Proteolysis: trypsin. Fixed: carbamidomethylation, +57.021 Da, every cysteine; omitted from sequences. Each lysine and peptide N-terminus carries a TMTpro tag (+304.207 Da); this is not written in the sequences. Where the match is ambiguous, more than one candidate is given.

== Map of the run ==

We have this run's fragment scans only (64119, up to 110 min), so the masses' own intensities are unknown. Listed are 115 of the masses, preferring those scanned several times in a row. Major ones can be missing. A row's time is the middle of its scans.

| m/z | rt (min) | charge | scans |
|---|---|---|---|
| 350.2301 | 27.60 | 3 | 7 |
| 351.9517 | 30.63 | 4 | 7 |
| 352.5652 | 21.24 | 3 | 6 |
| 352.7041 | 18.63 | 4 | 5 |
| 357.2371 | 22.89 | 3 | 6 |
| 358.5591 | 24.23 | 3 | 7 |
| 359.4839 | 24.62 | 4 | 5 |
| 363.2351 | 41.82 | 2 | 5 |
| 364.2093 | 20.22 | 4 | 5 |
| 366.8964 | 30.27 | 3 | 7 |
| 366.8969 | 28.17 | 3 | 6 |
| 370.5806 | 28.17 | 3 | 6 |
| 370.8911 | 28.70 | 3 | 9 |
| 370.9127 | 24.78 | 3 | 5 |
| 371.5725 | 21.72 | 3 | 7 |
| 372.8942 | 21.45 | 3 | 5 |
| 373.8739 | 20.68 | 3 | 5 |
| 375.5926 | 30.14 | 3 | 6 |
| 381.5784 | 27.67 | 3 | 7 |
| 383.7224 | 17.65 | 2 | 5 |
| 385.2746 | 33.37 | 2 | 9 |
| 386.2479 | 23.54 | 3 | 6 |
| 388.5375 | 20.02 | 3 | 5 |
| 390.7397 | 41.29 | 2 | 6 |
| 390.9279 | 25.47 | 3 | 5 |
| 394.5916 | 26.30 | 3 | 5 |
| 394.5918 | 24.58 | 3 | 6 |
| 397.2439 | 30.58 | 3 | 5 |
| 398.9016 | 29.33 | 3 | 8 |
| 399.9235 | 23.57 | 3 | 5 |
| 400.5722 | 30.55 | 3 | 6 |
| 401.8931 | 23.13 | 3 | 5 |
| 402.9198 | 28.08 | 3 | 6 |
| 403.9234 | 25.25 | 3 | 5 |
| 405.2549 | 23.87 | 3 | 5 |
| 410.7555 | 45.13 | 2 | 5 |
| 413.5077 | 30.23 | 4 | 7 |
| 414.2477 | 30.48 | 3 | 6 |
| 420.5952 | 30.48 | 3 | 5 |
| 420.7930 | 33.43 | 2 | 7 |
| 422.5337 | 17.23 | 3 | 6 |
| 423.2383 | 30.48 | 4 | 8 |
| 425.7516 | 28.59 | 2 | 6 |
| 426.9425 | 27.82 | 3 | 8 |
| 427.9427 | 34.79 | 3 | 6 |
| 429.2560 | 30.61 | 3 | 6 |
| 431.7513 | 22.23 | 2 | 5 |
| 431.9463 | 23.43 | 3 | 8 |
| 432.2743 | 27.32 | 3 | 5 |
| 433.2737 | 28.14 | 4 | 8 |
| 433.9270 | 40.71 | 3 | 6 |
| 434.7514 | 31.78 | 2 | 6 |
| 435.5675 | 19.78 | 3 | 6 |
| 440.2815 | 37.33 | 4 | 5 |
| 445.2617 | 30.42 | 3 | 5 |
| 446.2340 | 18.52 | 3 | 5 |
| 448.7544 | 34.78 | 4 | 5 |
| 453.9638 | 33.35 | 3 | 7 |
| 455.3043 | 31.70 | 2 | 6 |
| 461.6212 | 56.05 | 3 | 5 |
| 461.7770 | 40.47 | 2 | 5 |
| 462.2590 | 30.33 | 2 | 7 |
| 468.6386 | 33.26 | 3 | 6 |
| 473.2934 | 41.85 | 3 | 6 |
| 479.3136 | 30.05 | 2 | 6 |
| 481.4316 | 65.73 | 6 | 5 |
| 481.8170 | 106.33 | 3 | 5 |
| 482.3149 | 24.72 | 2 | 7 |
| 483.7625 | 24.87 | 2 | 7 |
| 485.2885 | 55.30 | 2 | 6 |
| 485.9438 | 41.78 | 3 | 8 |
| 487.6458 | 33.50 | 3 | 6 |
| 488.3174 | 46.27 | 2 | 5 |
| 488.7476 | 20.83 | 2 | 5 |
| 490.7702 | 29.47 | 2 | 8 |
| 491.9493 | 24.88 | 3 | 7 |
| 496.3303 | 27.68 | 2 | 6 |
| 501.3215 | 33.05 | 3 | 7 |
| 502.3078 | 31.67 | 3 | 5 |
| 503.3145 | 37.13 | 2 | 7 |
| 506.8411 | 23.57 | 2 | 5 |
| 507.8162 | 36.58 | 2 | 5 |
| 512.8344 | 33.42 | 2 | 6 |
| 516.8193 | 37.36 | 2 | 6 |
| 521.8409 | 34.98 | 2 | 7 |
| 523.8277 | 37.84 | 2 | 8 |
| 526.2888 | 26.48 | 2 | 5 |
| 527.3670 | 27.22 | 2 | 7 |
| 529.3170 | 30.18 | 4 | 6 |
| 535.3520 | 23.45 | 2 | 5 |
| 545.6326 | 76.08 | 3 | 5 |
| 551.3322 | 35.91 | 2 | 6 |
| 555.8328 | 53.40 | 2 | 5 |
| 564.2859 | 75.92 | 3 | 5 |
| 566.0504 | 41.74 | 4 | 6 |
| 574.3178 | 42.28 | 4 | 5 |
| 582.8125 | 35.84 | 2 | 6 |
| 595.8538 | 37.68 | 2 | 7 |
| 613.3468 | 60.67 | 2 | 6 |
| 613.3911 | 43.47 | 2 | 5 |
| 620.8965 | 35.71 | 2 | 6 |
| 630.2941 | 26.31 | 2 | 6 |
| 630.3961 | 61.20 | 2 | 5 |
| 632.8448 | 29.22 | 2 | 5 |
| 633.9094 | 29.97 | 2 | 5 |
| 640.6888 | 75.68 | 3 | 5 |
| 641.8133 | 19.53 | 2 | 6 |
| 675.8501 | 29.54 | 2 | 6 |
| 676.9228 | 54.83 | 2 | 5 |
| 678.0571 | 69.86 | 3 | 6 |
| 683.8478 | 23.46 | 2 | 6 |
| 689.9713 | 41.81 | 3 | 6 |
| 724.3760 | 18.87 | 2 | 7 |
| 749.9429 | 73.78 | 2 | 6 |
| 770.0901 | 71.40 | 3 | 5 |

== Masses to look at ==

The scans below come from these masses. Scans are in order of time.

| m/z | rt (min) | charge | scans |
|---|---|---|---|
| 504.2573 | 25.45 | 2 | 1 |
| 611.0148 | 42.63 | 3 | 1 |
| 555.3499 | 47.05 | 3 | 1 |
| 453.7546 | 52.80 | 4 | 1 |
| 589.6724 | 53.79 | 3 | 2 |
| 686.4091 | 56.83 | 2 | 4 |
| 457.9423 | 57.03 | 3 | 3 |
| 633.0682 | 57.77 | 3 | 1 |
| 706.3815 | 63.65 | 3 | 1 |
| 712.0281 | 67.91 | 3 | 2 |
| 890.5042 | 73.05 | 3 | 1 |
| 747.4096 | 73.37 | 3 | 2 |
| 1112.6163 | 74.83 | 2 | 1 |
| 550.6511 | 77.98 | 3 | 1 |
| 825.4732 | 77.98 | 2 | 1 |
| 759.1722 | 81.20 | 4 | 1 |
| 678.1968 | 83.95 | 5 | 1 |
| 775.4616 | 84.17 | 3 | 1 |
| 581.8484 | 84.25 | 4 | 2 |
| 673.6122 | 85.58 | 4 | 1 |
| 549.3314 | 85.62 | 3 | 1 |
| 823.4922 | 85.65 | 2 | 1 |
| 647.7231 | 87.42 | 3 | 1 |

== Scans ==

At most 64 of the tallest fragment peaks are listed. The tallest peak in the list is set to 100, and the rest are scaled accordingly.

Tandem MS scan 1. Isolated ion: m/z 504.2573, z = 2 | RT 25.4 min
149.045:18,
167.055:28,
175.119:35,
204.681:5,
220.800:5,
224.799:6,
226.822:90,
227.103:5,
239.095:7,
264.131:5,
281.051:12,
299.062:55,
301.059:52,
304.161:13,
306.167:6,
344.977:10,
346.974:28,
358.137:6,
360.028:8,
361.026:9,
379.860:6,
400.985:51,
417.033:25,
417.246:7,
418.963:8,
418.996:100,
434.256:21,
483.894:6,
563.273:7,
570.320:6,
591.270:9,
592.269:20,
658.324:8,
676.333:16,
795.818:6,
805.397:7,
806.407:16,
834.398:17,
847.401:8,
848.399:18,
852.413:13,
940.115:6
What each peak is: none made
Peptide call: none found

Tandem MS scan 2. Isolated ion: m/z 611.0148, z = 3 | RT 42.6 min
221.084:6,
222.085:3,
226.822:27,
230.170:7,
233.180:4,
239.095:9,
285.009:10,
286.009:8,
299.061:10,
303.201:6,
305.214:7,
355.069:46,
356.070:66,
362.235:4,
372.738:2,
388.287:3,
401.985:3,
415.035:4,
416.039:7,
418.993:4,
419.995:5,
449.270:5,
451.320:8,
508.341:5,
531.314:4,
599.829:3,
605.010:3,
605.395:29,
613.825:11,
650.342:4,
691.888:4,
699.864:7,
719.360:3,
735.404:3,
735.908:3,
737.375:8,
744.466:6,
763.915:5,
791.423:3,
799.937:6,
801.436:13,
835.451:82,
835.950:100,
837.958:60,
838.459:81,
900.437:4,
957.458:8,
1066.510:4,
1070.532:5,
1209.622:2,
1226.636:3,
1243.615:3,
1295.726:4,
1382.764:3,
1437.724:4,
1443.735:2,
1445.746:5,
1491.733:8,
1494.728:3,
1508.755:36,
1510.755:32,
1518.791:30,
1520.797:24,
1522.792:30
What each peak is: y1 (451.320); y2 (508.341); y3 (605.395); y3^2 (303.201); y10 (1295.726); y11 (1382.764); y11^2 (691.888); y12^2 (735.404); b1 (362.235); b2 (449.270); b5 (650.342); b6 (737.375); b7 (900.437); b8 (957.458); b9 (1070.532); b10 (1226.636); b10^2 (613.825); y4-NH3 (744.466); y4-NH3^2 (372.738); b6-H2O (719.360); b10-NH3 (1209.622); p-H2O^3 (605.010); intact tag (305.214); y12^2+i (735.908)
Peptide call: GSSGGSYGLRPGK (highly likely, 90%)

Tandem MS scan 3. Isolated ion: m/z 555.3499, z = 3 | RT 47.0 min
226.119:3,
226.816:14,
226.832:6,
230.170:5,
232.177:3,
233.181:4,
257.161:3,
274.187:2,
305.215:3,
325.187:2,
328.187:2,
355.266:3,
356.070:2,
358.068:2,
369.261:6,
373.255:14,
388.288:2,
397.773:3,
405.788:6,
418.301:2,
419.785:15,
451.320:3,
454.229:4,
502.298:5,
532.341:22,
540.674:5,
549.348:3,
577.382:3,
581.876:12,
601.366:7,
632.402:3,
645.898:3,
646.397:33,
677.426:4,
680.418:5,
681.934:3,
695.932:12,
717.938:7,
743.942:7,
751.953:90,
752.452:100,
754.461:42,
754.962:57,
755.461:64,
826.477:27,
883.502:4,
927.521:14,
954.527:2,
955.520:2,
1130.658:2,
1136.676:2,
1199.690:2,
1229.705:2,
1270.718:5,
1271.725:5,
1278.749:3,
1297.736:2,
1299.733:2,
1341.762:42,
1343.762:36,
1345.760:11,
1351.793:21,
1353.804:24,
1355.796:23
What each peak is: y2 (274.187); y3 (373.255); y4 (502.298); y5 (601.366); y7 (826.477); y8 (927.521); b1^2 (369.261); b2^2 (419.785); b4^2 (532.341); b5^2 (581.876); b6^2 (646.397); b7^2 (695.932); y2-NH3 (257.161); p-H2O^3 (549.348); int(PQV) (325.187); int(VEV) (328.187); int(PQVE) (454.229); intact tag (305.215)
Peptide call: KTPQVEVVR (almost certain, 99%)

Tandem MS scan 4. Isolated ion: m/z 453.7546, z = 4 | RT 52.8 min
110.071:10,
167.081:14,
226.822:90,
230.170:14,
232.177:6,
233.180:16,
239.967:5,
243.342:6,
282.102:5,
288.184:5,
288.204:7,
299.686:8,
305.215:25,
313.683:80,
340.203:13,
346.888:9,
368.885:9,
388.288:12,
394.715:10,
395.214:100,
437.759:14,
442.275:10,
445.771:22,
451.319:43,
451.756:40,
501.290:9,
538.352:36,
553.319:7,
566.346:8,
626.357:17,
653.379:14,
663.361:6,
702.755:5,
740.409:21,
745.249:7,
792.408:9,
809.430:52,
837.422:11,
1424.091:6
What each peak is: y1 (451.319); y2 (566.346); b3 (626.357); b3^2 (313.683); b4^2 (395.214); b5^2 (451.756); b6^2 (501.290); y3-NH3 (663.361); H immonium (110.071); intact tag (305.215)
Peptide call: SPHYIVMNDK (almost certain, 99%)

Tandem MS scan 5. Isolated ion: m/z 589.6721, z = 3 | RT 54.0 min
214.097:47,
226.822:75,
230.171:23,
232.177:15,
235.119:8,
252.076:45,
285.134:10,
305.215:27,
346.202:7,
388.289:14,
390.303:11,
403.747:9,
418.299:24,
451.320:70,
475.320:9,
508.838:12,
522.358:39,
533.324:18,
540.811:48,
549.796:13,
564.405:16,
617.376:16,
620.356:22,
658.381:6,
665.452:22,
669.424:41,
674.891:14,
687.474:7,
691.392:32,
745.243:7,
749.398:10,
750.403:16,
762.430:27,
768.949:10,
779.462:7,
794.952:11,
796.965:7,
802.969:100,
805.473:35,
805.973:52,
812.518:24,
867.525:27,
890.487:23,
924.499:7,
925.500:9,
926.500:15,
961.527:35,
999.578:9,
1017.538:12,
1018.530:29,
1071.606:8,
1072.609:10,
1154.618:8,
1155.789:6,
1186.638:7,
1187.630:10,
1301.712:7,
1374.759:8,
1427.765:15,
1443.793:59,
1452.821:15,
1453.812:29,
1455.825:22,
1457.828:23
What each peak is: y1 (451.320); y2 (522.358); y3 (669.424); y4^2 (403.747); b1 (418.299); b3 (620.356); b4 (691.392); b5 (762.430); b6 (890.487); b7 (961.527); b8^2 (549.796); a1 (390.303); intact tag (305.215)
Peptide call: ISDAAQAHFAK (almost certain, 98%)

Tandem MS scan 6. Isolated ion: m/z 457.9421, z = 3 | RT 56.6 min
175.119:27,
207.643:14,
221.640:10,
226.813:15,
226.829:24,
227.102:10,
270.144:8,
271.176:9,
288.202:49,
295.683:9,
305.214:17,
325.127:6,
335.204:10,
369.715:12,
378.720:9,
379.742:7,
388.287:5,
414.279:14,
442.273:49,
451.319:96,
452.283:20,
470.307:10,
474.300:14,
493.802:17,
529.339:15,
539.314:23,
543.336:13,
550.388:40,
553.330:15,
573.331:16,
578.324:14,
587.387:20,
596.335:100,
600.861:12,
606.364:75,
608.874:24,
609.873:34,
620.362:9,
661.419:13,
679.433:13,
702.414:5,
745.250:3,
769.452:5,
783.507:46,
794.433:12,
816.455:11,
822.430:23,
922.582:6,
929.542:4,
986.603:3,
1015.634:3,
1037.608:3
What each peak is: y1 (451.319); y2 (550.388); y3 (679.433); b1 (452.283); b2 (539.314); b3 (596.335); b5 (822.430); y3-H2O (661.419); y4-H2O^2 (379.742); b3-H2O (578.324); a5 (794.433); intact tag (305.214)
Peptide call: FSGPEVK (almost certain, 99%)

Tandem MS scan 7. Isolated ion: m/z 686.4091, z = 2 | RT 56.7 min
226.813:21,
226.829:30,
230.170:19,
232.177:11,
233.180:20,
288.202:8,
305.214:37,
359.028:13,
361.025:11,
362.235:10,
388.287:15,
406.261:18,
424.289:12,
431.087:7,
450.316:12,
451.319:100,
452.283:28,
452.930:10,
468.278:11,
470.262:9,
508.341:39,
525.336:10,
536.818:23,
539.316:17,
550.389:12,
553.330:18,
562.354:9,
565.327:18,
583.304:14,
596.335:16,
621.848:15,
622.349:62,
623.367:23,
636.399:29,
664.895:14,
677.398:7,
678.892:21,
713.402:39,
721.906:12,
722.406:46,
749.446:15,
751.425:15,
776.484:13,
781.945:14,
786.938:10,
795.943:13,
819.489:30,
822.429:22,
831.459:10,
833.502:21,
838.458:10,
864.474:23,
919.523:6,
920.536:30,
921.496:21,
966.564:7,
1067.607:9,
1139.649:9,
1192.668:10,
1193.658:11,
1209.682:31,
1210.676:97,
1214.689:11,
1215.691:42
The same neutral mass as scan 6, at another charge and at about the same time. The peaks in common include scan 6's b1, b2, b3, b5, y1 and y2.
What each peak is: y1 (451.319); y2 (550.389); y4 (776.484); y5 (833.502); y6 (920.536); b1 (452.283); b2 (539.316); b3 (596.335); b5 (822.429); b6 (921.496); a1 (424.289); p-H2O^2 (677.398); intact tag (305.214)
Peptide call: FSGPEVK (almost certain, 98%)

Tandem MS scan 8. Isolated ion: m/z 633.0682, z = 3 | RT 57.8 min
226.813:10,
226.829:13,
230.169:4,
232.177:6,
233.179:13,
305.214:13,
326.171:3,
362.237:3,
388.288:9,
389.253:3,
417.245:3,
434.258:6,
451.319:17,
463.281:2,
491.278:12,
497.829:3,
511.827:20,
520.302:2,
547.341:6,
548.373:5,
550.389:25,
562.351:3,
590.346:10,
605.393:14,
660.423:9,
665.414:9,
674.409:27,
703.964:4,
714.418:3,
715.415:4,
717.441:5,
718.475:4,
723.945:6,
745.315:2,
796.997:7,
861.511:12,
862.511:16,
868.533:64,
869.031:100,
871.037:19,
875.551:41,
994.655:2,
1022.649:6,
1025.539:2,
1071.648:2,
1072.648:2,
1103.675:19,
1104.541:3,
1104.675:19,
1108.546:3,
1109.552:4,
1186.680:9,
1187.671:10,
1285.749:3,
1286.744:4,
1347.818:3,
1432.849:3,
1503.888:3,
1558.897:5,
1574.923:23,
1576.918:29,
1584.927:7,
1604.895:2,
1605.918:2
What each peak is: y1 (451.319); y2 (550.389); y3 (665.414); y5 (875.551); y7^2 (703.964); b1 (362.237); b2 (491.278); b3 (590.346); b4 (1022.649); b4^2 (511.827); b7 (1347.818); b7^2 (674.409); b8^2 (723.945); a2 (463.281); a3 (562.351); a4 (994.655); int(PLD) (326.171); intact tag (305.214)
Peptide call: GEVKPLDVK (almost certain, 99%)

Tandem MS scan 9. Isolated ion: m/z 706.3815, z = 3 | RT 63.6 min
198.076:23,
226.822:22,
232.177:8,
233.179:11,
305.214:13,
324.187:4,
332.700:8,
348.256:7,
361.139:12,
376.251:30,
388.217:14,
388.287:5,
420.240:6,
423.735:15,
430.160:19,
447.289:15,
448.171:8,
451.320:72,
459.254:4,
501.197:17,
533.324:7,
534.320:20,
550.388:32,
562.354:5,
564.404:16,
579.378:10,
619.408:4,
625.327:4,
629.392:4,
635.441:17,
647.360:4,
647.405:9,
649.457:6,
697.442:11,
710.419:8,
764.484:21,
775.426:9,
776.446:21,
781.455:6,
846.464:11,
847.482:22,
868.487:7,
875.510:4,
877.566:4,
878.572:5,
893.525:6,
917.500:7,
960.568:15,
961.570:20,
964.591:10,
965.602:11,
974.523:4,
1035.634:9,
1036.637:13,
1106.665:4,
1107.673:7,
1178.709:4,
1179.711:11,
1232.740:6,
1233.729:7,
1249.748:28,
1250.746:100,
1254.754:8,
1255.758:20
What each peak is: y1 (451.320); y2 (579.378); y3 (710.419); y4 (781.455); y5 (868.487); b1 (420.240); b2 (533.324); b4 (775.426); b5 (846.464); b6 (917.500); b7 (974.523); y2-NH3 (562.354); intact tag (305.214)
Peptide call: DINQAAGQFSAMQK (almost certain, 99%)
Probably mixed in: AASIEALK (2+), giving b2 (447.289); b3 (534.320); y2 (564.404); y3 (635.441); b4 (647.405); y4 (764.484); b5 (776.446); b6 (847.482); y5 (877.566); b7 (960.568); y7 (1035.634)

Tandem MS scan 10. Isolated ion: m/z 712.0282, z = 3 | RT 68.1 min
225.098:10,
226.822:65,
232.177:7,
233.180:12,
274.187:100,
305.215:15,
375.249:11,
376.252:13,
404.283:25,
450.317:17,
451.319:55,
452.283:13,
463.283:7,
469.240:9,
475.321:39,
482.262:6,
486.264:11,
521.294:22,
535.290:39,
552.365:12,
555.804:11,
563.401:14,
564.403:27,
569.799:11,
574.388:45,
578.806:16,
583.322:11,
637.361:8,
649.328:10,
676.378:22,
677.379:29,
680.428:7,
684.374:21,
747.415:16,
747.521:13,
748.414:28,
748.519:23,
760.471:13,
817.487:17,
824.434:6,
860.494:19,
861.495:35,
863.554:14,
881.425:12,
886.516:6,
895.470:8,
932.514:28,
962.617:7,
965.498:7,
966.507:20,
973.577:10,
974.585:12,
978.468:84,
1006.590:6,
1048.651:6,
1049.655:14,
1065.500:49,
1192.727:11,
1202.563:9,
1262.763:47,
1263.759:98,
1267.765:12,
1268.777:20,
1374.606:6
What each peak is: y2 (274.187); y4 (486.264); y5 (649.328); y7 (881.425); y8 (978.468); y9 (1065.500); y10 (1202.563); y12 (1374.606); b1 (404.283); b2 (475.321); b3 (574.388); b4 (760.471); b5 (817.487); b6 (932.514); b7^2 (535.290); b8^2 (578.806); y4-NH3 (469.240); b8-H2O^2 (569.799); intact tag (305.215)
Peptide call: VAVWGN(+0.98)HSPTMYPDVR (almost certain, 99%)

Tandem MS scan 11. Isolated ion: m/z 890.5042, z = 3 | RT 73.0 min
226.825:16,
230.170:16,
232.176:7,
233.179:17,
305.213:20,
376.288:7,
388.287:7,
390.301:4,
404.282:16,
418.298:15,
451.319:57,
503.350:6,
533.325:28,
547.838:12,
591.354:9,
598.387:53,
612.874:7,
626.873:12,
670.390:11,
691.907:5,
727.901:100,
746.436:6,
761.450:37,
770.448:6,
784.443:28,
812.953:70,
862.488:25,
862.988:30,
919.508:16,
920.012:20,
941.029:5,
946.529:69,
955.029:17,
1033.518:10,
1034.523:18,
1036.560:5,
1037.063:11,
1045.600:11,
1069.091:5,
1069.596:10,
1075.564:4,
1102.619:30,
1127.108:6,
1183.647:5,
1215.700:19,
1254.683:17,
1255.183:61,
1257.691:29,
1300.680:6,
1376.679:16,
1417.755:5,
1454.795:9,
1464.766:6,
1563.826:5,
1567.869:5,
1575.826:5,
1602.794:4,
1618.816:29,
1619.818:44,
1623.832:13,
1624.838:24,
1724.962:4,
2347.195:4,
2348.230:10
What each peak is: y1 (451.319); y2 (598.387); y3 (761.450); y6 (946.529); y7 (1045.600); y8 (1102.619); y9 (1215.700); y11 (1417.755); y13 (1575.826); y15^2 (1069.091); b1 (418.298); b2 (533.325); b4^2 (547.838); b5^2 (591.354); b6^2 (626.873); b7^2 (670.390); b8 (1454.795); b8^2 (727.901); b9 (1567.869); b9^2 (784.443); b10^2 (812.953); b11^2 (862.488); b13^2 (919.508); b14^2 (955.029); b15^2 (1036.560); a1 (390.301); intact tag (305.213); b11^2+i (862.988); b13^2+i (920.012); b15^2+i (1037.063); y15^2+i (1069.596)
Peptide call: LDKESASDLGVGGAYFK (almost certain, 99%)

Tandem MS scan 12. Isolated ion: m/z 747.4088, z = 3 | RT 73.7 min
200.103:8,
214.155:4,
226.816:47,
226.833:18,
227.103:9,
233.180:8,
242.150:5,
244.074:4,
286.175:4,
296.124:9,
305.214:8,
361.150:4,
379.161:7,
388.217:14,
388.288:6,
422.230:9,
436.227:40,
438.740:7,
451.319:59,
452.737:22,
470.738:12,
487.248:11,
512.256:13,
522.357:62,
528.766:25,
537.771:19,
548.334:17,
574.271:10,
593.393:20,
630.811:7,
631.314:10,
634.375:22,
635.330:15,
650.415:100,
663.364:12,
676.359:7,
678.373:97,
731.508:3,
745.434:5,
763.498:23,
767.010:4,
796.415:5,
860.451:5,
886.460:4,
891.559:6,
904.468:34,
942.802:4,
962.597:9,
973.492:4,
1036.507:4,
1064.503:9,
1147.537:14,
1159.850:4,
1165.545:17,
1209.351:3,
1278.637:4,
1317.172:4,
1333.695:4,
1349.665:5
What each peak is: none made
Peptide call: not identified

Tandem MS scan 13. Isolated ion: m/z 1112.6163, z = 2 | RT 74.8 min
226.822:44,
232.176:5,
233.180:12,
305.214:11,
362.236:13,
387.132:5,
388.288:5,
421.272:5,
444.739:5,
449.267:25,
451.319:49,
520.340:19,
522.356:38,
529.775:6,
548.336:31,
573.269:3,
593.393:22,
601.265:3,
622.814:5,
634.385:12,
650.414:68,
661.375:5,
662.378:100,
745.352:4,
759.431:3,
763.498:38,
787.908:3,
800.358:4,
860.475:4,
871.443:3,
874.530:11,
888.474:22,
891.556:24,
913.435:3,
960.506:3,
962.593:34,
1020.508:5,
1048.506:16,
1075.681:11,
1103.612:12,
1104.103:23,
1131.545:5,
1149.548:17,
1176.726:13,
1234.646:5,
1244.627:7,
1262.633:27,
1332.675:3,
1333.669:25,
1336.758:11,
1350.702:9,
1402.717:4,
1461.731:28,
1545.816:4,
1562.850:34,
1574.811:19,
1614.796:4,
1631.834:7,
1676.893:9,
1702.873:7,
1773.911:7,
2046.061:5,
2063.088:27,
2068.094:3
What each peak is: y1 (451.319); y2 (522.356); y3 (593.393); y4 (650.414); y5 (763.498); y6 (891.556); y7 (962.593); y8 (1075.681); y9 (1176.726); y10 (1336.758); y12 (1562.850); y13 (1676.893); b1 (362.236); b2 (449.267); b3 (548.336); b4 (662.378); b5 (759.431); b6 (888.474); b7 (1048.506); b8 (1149.548); b9 (1262.633); b10 (1333.669); b11 (1461.731); b12 (1574.811); b13 (1631.834); b14 (1702.873); b15 (1773.911); y6-NH3 (874.530); y12-NH3 (1545.816); b6-NH3 (871.443); b8-H2O (1131.545); b9-H2O (1244.627); b13-NH3 (1614.796); a2 (421.272); a3 (520.340); a4 (634.385); a6 (860.475); a7 (1020.508); a9 (1234.646); p-H2O^2 (1103.612); p-NH3^2 (1104.103); int(PEC) (387.132); int(PECTL) (601.265); intact tag (305.214)
Peptide call: GSVNPECTLAQLGAAK (almost certain, 99%)

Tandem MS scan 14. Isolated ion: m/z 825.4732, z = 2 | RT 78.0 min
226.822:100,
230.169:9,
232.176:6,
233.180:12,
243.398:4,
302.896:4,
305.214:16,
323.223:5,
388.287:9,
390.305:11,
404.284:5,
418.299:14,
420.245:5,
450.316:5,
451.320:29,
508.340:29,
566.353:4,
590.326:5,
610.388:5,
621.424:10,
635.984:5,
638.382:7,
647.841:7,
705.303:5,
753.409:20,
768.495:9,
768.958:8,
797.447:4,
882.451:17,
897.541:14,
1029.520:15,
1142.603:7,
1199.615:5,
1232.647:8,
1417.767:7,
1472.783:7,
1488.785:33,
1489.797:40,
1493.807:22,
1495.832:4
What each peak is: y1 (451.320); y2 (508.340); y3 (621.424); y4 (768.495); y5 (897.541); y8 (1232.647); b1 (418.299); b3 (638.382); b4 (753.409); b5 (882.451); b6 (1029.520); b7 (1142.603); b8 (1199.615); a1 (390.305); a3 (610.388); intact tag (305.214)
Peptide call: LGYDEFLGK (almost certain, 99%)

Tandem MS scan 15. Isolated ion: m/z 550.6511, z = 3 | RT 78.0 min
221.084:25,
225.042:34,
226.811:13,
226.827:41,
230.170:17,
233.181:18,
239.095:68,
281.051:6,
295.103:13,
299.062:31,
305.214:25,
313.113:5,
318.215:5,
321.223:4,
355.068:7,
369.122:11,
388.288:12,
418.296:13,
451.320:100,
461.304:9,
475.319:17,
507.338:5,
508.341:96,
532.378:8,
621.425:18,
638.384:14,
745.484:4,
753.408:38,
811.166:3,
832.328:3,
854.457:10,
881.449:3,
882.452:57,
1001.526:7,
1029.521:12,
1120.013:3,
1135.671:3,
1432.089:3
Same neutral mass as scan 14, at another charge and at about the same time. The peaks in common include scan 14's b1, b3, b4, b5, b6, y1, y2 and y3.
What each peak is: y1 (451.320); y2 (508.341); y3 (621.425); b1 (418.296); b2 (475.319); b3 (638.384); b4 (753.408); b5 (882.452); b6 (1029.521); a5 (854.457); a6 (1001.526); intact tag (305.214)
Peptide call: LGYDEFLGK (almost certain, 99%)

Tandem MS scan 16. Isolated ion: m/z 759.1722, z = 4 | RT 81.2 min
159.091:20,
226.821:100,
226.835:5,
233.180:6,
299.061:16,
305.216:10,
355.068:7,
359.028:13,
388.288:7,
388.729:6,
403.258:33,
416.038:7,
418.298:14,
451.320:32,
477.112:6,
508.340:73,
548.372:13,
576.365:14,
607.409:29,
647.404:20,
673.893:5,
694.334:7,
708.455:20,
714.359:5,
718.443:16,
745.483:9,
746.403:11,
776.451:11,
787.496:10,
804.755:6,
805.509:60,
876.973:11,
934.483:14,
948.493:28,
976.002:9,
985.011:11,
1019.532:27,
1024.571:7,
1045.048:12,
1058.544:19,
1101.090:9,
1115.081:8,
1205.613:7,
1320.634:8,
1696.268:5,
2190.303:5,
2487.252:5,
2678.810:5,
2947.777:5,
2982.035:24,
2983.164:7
What each peak is: y1 (451.320); y2 (508.340); y3 (607.409); y4 (708.455); y5 (805.509); y5^2 (403.258); b1 (418.298); b3 (576.365); b4 (647.404); b5 (776.451); b7 (948.493); b8 (1019.532); b9 (1205.613); b10 (1320.634); b11^2 (876.973); b12^2 (934.483); b13^2 (985.011); b14^2 (1058.544); b15^2 (1115.081); y5-H2O (787.496); b13-H2O^2 (976.002); a3 (548.372); W immonium (159.091); intact tag (305.216)
Peptide call: LGTAEGDAWN(+0.98)KDTFIPTVGK (almost certain, 99%)

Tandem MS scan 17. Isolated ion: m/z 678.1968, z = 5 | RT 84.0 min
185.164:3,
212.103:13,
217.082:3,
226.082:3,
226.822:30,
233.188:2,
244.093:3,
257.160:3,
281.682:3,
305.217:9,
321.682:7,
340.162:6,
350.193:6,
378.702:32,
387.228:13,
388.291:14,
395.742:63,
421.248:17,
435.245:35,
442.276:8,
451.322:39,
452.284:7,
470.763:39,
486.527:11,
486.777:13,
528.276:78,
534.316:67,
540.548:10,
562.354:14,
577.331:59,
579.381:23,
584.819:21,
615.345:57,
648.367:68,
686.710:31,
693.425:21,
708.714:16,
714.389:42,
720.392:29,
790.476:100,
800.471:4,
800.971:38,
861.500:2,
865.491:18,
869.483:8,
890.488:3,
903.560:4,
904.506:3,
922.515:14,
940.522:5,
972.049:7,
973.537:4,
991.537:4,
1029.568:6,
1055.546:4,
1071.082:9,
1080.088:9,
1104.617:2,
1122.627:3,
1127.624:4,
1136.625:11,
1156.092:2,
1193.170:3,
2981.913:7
What each peak is: y1 (451.322); y2 (579.381); y3 (693.425); y4 (790.476); y4^2 (395.742); y5 (903.560); y5^2 (452.284); b1 (442.276); b2^2 (257.160); b3^2 (321.682); b4^2 (350.193); b5^2 (378.702); b6 (869.483); b6^2 (435.245); b7 (940.522); b7^2 (470.763); b8 (1055.546); b8^2 (528.276); b9^2 (584.819); b10^2 (800.971); b10^3 (534.316); b11^2 (865.491); b11^3 (577.331); b12^2 (922.515); b12^3 (615.345); b13^2 (972.049); b13^3 (648.367); b14^2 (1029.568); b14^3 (686.710); b15^2 (1080.088); b15^3 (720.392); b16^2 (1136.625); b17^2 (1193.170); y2-NH3 (562.354); y2-NH3^2 (281.682); y4-NH3^2 (387.228); b15-H2O^2 (1071.082); b16-H2O^2 (1127.624); int(PN) (212.103); int(DT) (217.082); int(EN-H2O) (226.082); int(EN) (244.093); int(PNQ) (340.162); intact tag (305.217)
Peptide call: HAEGGLADLKENVDTLIVIPNQK (almost certain, 99%)

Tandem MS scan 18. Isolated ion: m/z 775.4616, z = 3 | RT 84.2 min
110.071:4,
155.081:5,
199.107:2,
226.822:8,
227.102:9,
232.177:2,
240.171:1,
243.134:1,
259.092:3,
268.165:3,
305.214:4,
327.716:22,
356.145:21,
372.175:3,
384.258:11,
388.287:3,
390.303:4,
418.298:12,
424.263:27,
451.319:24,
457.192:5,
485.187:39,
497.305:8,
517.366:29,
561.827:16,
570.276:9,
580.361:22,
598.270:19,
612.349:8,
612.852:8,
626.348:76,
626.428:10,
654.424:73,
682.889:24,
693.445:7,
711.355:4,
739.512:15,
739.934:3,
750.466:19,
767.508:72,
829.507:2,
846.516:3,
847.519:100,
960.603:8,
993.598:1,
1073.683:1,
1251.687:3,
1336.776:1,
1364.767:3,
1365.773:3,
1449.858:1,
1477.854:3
What each peak is: y1 (451.319); y2 (580.361); y3 (693.445); y4 (750.466); y5 (847.519); y5^2 (424.263); y6 (960.603); y7 (1073.683); b1 (418.298); b2 (517.366); b3 (654.424); b3^2 (327.716); b4 (767.508); b4^2 (384.258); b6 (993.598); b6^2 (497.305); b7^2 (561.827); b8 (1251.687); b8^2 (626.348); b9 (1364.767); b9^2 (682.889); b10 (1477.854); y5-H2O (829.507); a1 (390.303); a3 (626.428); a4 (739.512); a9 (1336.776); a10 (1449.858); int(PG) (155.081); int(PE-CO) (199.107); int(PE) (227.102); int(EL) (243.134); int(EE) (259.092); int(LPG) (268.165); int(PEE) (356.145); int(EEL) (372.175); int(PEEE) (485.187); int(PEEEL) (598.270); int(PEEELL) (711.355); H immonium (110.071); intact tag (305.214); b9+i (1365.773)
Peptide call: LVHIPEEELLPGLEK (almost certain, 99%)

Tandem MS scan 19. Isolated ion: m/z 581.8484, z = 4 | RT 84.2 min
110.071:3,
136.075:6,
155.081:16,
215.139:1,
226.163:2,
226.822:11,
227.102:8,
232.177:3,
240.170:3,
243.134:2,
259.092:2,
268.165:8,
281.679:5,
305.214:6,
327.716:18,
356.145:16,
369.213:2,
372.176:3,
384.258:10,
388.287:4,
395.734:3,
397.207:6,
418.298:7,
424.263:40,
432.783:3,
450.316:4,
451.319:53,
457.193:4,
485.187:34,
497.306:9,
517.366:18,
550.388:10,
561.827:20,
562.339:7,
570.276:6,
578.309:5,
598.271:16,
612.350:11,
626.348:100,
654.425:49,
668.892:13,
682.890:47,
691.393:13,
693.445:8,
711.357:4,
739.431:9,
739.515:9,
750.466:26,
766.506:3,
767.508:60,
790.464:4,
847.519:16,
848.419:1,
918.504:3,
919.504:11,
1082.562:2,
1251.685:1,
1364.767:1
Same neutral mass as scan 18, at another charge and at about the same time. Recurring here: that scan's b8^2, b9, b9^2, y1, y3, y4, y5 and y5^2.
What each peak is: y1 (451.319); y1^2 (226.163); y3 (693.445); y4 (750.466); y5 (847.519); y5^2 (424.263); b1 (418.298); b2 (517.366); b3 (654.425); b3^2 (327.716); b4 (767.508); b4^2 (384.258); b5^2 (432.783); b6^2 (497.306); b7^2 (561.827); b8 (1251.685); b8^2 (626.348); b9 (1364.767); b9^2 (682.890); b10^2 (739.431); y2-H2O^2 (281.679); a4 (739.515); int(PG) (155.081); int(EL-CO) (215.139); int(PE) (227.102); int(EL) (243.134); int(EE) (259.092); int(LPG) (268.165); int(PEE) (356.145); int(EEL) (372.176); int(PGLE) (397.207); int(PEEE) (485.187); int(PEEEL) (598.271); int(PEEELL) (711.357); H immonium (110.071); intact tag (305.214)
Peptide call: LVHIPEEELLPGLEK (almost certain, 99%)

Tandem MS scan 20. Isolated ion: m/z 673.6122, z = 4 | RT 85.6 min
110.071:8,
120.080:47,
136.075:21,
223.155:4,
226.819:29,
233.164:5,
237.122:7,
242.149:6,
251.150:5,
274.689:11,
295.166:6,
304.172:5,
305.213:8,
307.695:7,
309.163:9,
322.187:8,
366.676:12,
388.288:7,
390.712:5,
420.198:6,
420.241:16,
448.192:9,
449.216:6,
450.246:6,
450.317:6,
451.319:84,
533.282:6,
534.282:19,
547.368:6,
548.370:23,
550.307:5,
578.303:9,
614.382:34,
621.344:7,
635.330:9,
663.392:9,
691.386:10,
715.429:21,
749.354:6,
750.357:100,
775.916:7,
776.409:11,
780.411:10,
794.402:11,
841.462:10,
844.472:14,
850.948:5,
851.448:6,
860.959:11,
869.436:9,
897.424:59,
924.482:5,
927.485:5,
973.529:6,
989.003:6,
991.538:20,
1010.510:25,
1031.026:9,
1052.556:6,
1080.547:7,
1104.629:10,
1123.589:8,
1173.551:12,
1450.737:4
What each peak is: y1 (451.319); y2 (614.382); y2^2 (307.695); y3 (715.429); y4 (844.472); y5 (991.538); y6 (1104.629); y7^2 (621.344); y11^2 (841.462); b1 (420.241); b2 (534.282); b3 (635.330); b4 (750.357); b5 (897.424); b6 (1010.510); b7 (1123.589); b10 (1450.737); b11^2 (794.402); b12^2 (850.948); b13^2 (924.482); b14^2 (989.003); y5-H2O (973.529); y10-H2O^2 (775.916); y10-NH3^2 (776.409); a5 (869.436); int(HL-CO) (223.155); int(LQ) (242.149); int(HL) (251.150); int(AHL) (322.187); int(QAHL) (450.246); H immonium (110.071); F immonium (120.080); Y immonium (136.075); intact tag (305.213); b12^2+i (851.448)
Peptide call: DNTDFLLQQAHLFETYK (almost certain, 99%)

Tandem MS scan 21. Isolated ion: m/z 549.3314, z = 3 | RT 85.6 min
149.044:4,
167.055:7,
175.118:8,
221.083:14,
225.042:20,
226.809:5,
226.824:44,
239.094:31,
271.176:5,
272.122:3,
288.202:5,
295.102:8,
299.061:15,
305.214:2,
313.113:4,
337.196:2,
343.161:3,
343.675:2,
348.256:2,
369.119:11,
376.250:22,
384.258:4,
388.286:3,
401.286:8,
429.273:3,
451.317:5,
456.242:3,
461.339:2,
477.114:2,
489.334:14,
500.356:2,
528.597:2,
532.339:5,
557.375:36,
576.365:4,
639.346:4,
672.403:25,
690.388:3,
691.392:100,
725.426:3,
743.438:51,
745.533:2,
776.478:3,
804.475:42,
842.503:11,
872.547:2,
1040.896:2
What each peak is: y1 (175.118); y2 (288.202); y3 (401.286); y4 (500.356); y5 (557.375); y6 (672.403); y7 (743.438); y8 (842.503); b1 (376.250); b2 (489.334); b3 (576.365); b4 (691.392); b5 (804.475); y2-NH3 (271.176); y3-NH3 (384.258); y7-H2O (725.426); a1 (348.256); a2 (461.339); a5 (776.478); int(DGV) (272.122); int(VADG) (343.161); intact tag (305.214)
Peptide call: AISDLVADGVLIR (almost certain, 99%)

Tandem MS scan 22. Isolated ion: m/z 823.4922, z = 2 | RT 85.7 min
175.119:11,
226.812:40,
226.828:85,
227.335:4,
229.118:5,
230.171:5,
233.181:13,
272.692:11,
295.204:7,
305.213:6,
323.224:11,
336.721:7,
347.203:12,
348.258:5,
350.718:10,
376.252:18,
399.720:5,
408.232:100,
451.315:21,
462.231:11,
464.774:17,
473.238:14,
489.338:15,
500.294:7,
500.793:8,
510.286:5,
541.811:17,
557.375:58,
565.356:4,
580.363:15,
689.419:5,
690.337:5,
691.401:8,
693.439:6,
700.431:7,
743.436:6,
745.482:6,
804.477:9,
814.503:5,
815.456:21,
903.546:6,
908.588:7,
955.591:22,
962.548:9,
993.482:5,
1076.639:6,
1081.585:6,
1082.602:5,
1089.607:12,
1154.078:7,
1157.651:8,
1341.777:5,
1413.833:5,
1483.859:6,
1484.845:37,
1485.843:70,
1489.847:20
The same neutral mass as scan 21, in a different charge state and at about the same time. Recurring here: scan 21's b1, b2, b4, b5, y1, y5 and y7.
What each peak is: y1 (175.119); y5 (557.375); y7 (743.436); y9 (955.591); y11 (1157.651); b1 (376.252); b2 (489.338); b4 (691.401); b5 (804.477); b6 (903.546); b8 (1089.607); a1 (348.258); intact tag (305.213)
Peptide call: AISDLVADGVLIR (almost certain, 99%)

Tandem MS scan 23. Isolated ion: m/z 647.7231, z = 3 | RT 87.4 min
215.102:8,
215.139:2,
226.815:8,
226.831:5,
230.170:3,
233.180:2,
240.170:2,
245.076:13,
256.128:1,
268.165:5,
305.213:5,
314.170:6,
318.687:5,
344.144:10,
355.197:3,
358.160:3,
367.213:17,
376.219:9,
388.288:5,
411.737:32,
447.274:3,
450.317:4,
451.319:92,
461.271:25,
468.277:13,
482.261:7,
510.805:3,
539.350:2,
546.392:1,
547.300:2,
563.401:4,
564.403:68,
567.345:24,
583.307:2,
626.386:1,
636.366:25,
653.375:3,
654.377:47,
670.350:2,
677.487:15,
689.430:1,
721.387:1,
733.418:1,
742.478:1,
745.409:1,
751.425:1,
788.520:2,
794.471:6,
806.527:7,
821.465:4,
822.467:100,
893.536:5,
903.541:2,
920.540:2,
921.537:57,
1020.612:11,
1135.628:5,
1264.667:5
What each peak is: y1 (451.319); y2 (564.403); y3 (677.487); y4 (806.527); b1 (468.277); b2 (567.345); b3 (654.377); b4 (751.425); b5 (822.467); b6 (921.537); b7 (1020.612); b8 (1135.628); b9 (1264.667); y2-H2O (546.392); y4-H2O (788.520); b3-H2O (636.366); b4-H2O (733.418); a2 (539.350); a3 (626.386); a5 (794.471); a6 (893.536); int(VD) (215.102); int(DE) (245.076); int(SPA) (256.128); int(PAV) (268.165); int(VVD) (314.170); int(VDE) (344.144); int(VSPA) (355.197); int(DEL) (358.160); int(PAVVD) (482.261); intact tag (305.213)
Peptide call: YVSPAVVDELLK (almost certain, 99%)

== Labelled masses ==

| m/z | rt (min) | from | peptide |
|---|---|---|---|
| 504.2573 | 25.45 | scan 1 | not assigned |
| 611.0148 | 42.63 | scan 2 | GSSGGSYGLRPGK |
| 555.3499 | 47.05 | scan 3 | KTPQVEVVR |
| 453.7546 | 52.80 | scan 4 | SPHYIVMNDK |
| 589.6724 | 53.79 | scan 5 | ISDAAQAHFAK |
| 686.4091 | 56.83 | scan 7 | FSGPEVK |
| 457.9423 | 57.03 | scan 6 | FSGPEVK |
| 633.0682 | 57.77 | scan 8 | GEVKPLDVK |
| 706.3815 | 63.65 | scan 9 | DINQAAGQFSAMQK |
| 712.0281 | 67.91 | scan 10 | VAVWGN(+0.98)HSPTMYPDVR |
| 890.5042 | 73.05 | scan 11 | LDKESASDLGVGGAYFK |
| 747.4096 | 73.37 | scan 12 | not assigned |
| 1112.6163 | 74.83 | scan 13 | GSVNPECTLAQLGAAK |
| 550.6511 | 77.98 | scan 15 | LGYDEFLGK |
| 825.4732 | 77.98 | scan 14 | LGYDEFLGK |
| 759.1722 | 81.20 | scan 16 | LGTAEGDAWN(+0.98)KDTFIPTVGK |
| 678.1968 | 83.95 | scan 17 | HAEGGLADLKENVDTLIVIPNQK |
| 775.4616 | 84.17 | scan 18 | LVHIPEEELLPGLEK |
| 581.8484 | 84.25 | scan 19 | LVHIPEEELLPGLEK |
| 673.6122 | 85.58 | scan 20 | DNTDFLLQQAHLFETYK |
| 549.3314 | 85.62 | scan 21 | AISDLVADGVLIR |
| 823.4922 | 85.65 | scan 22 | AISDLVADGVLIR |
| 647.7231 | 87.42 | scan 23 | YVSPAVVDELLK |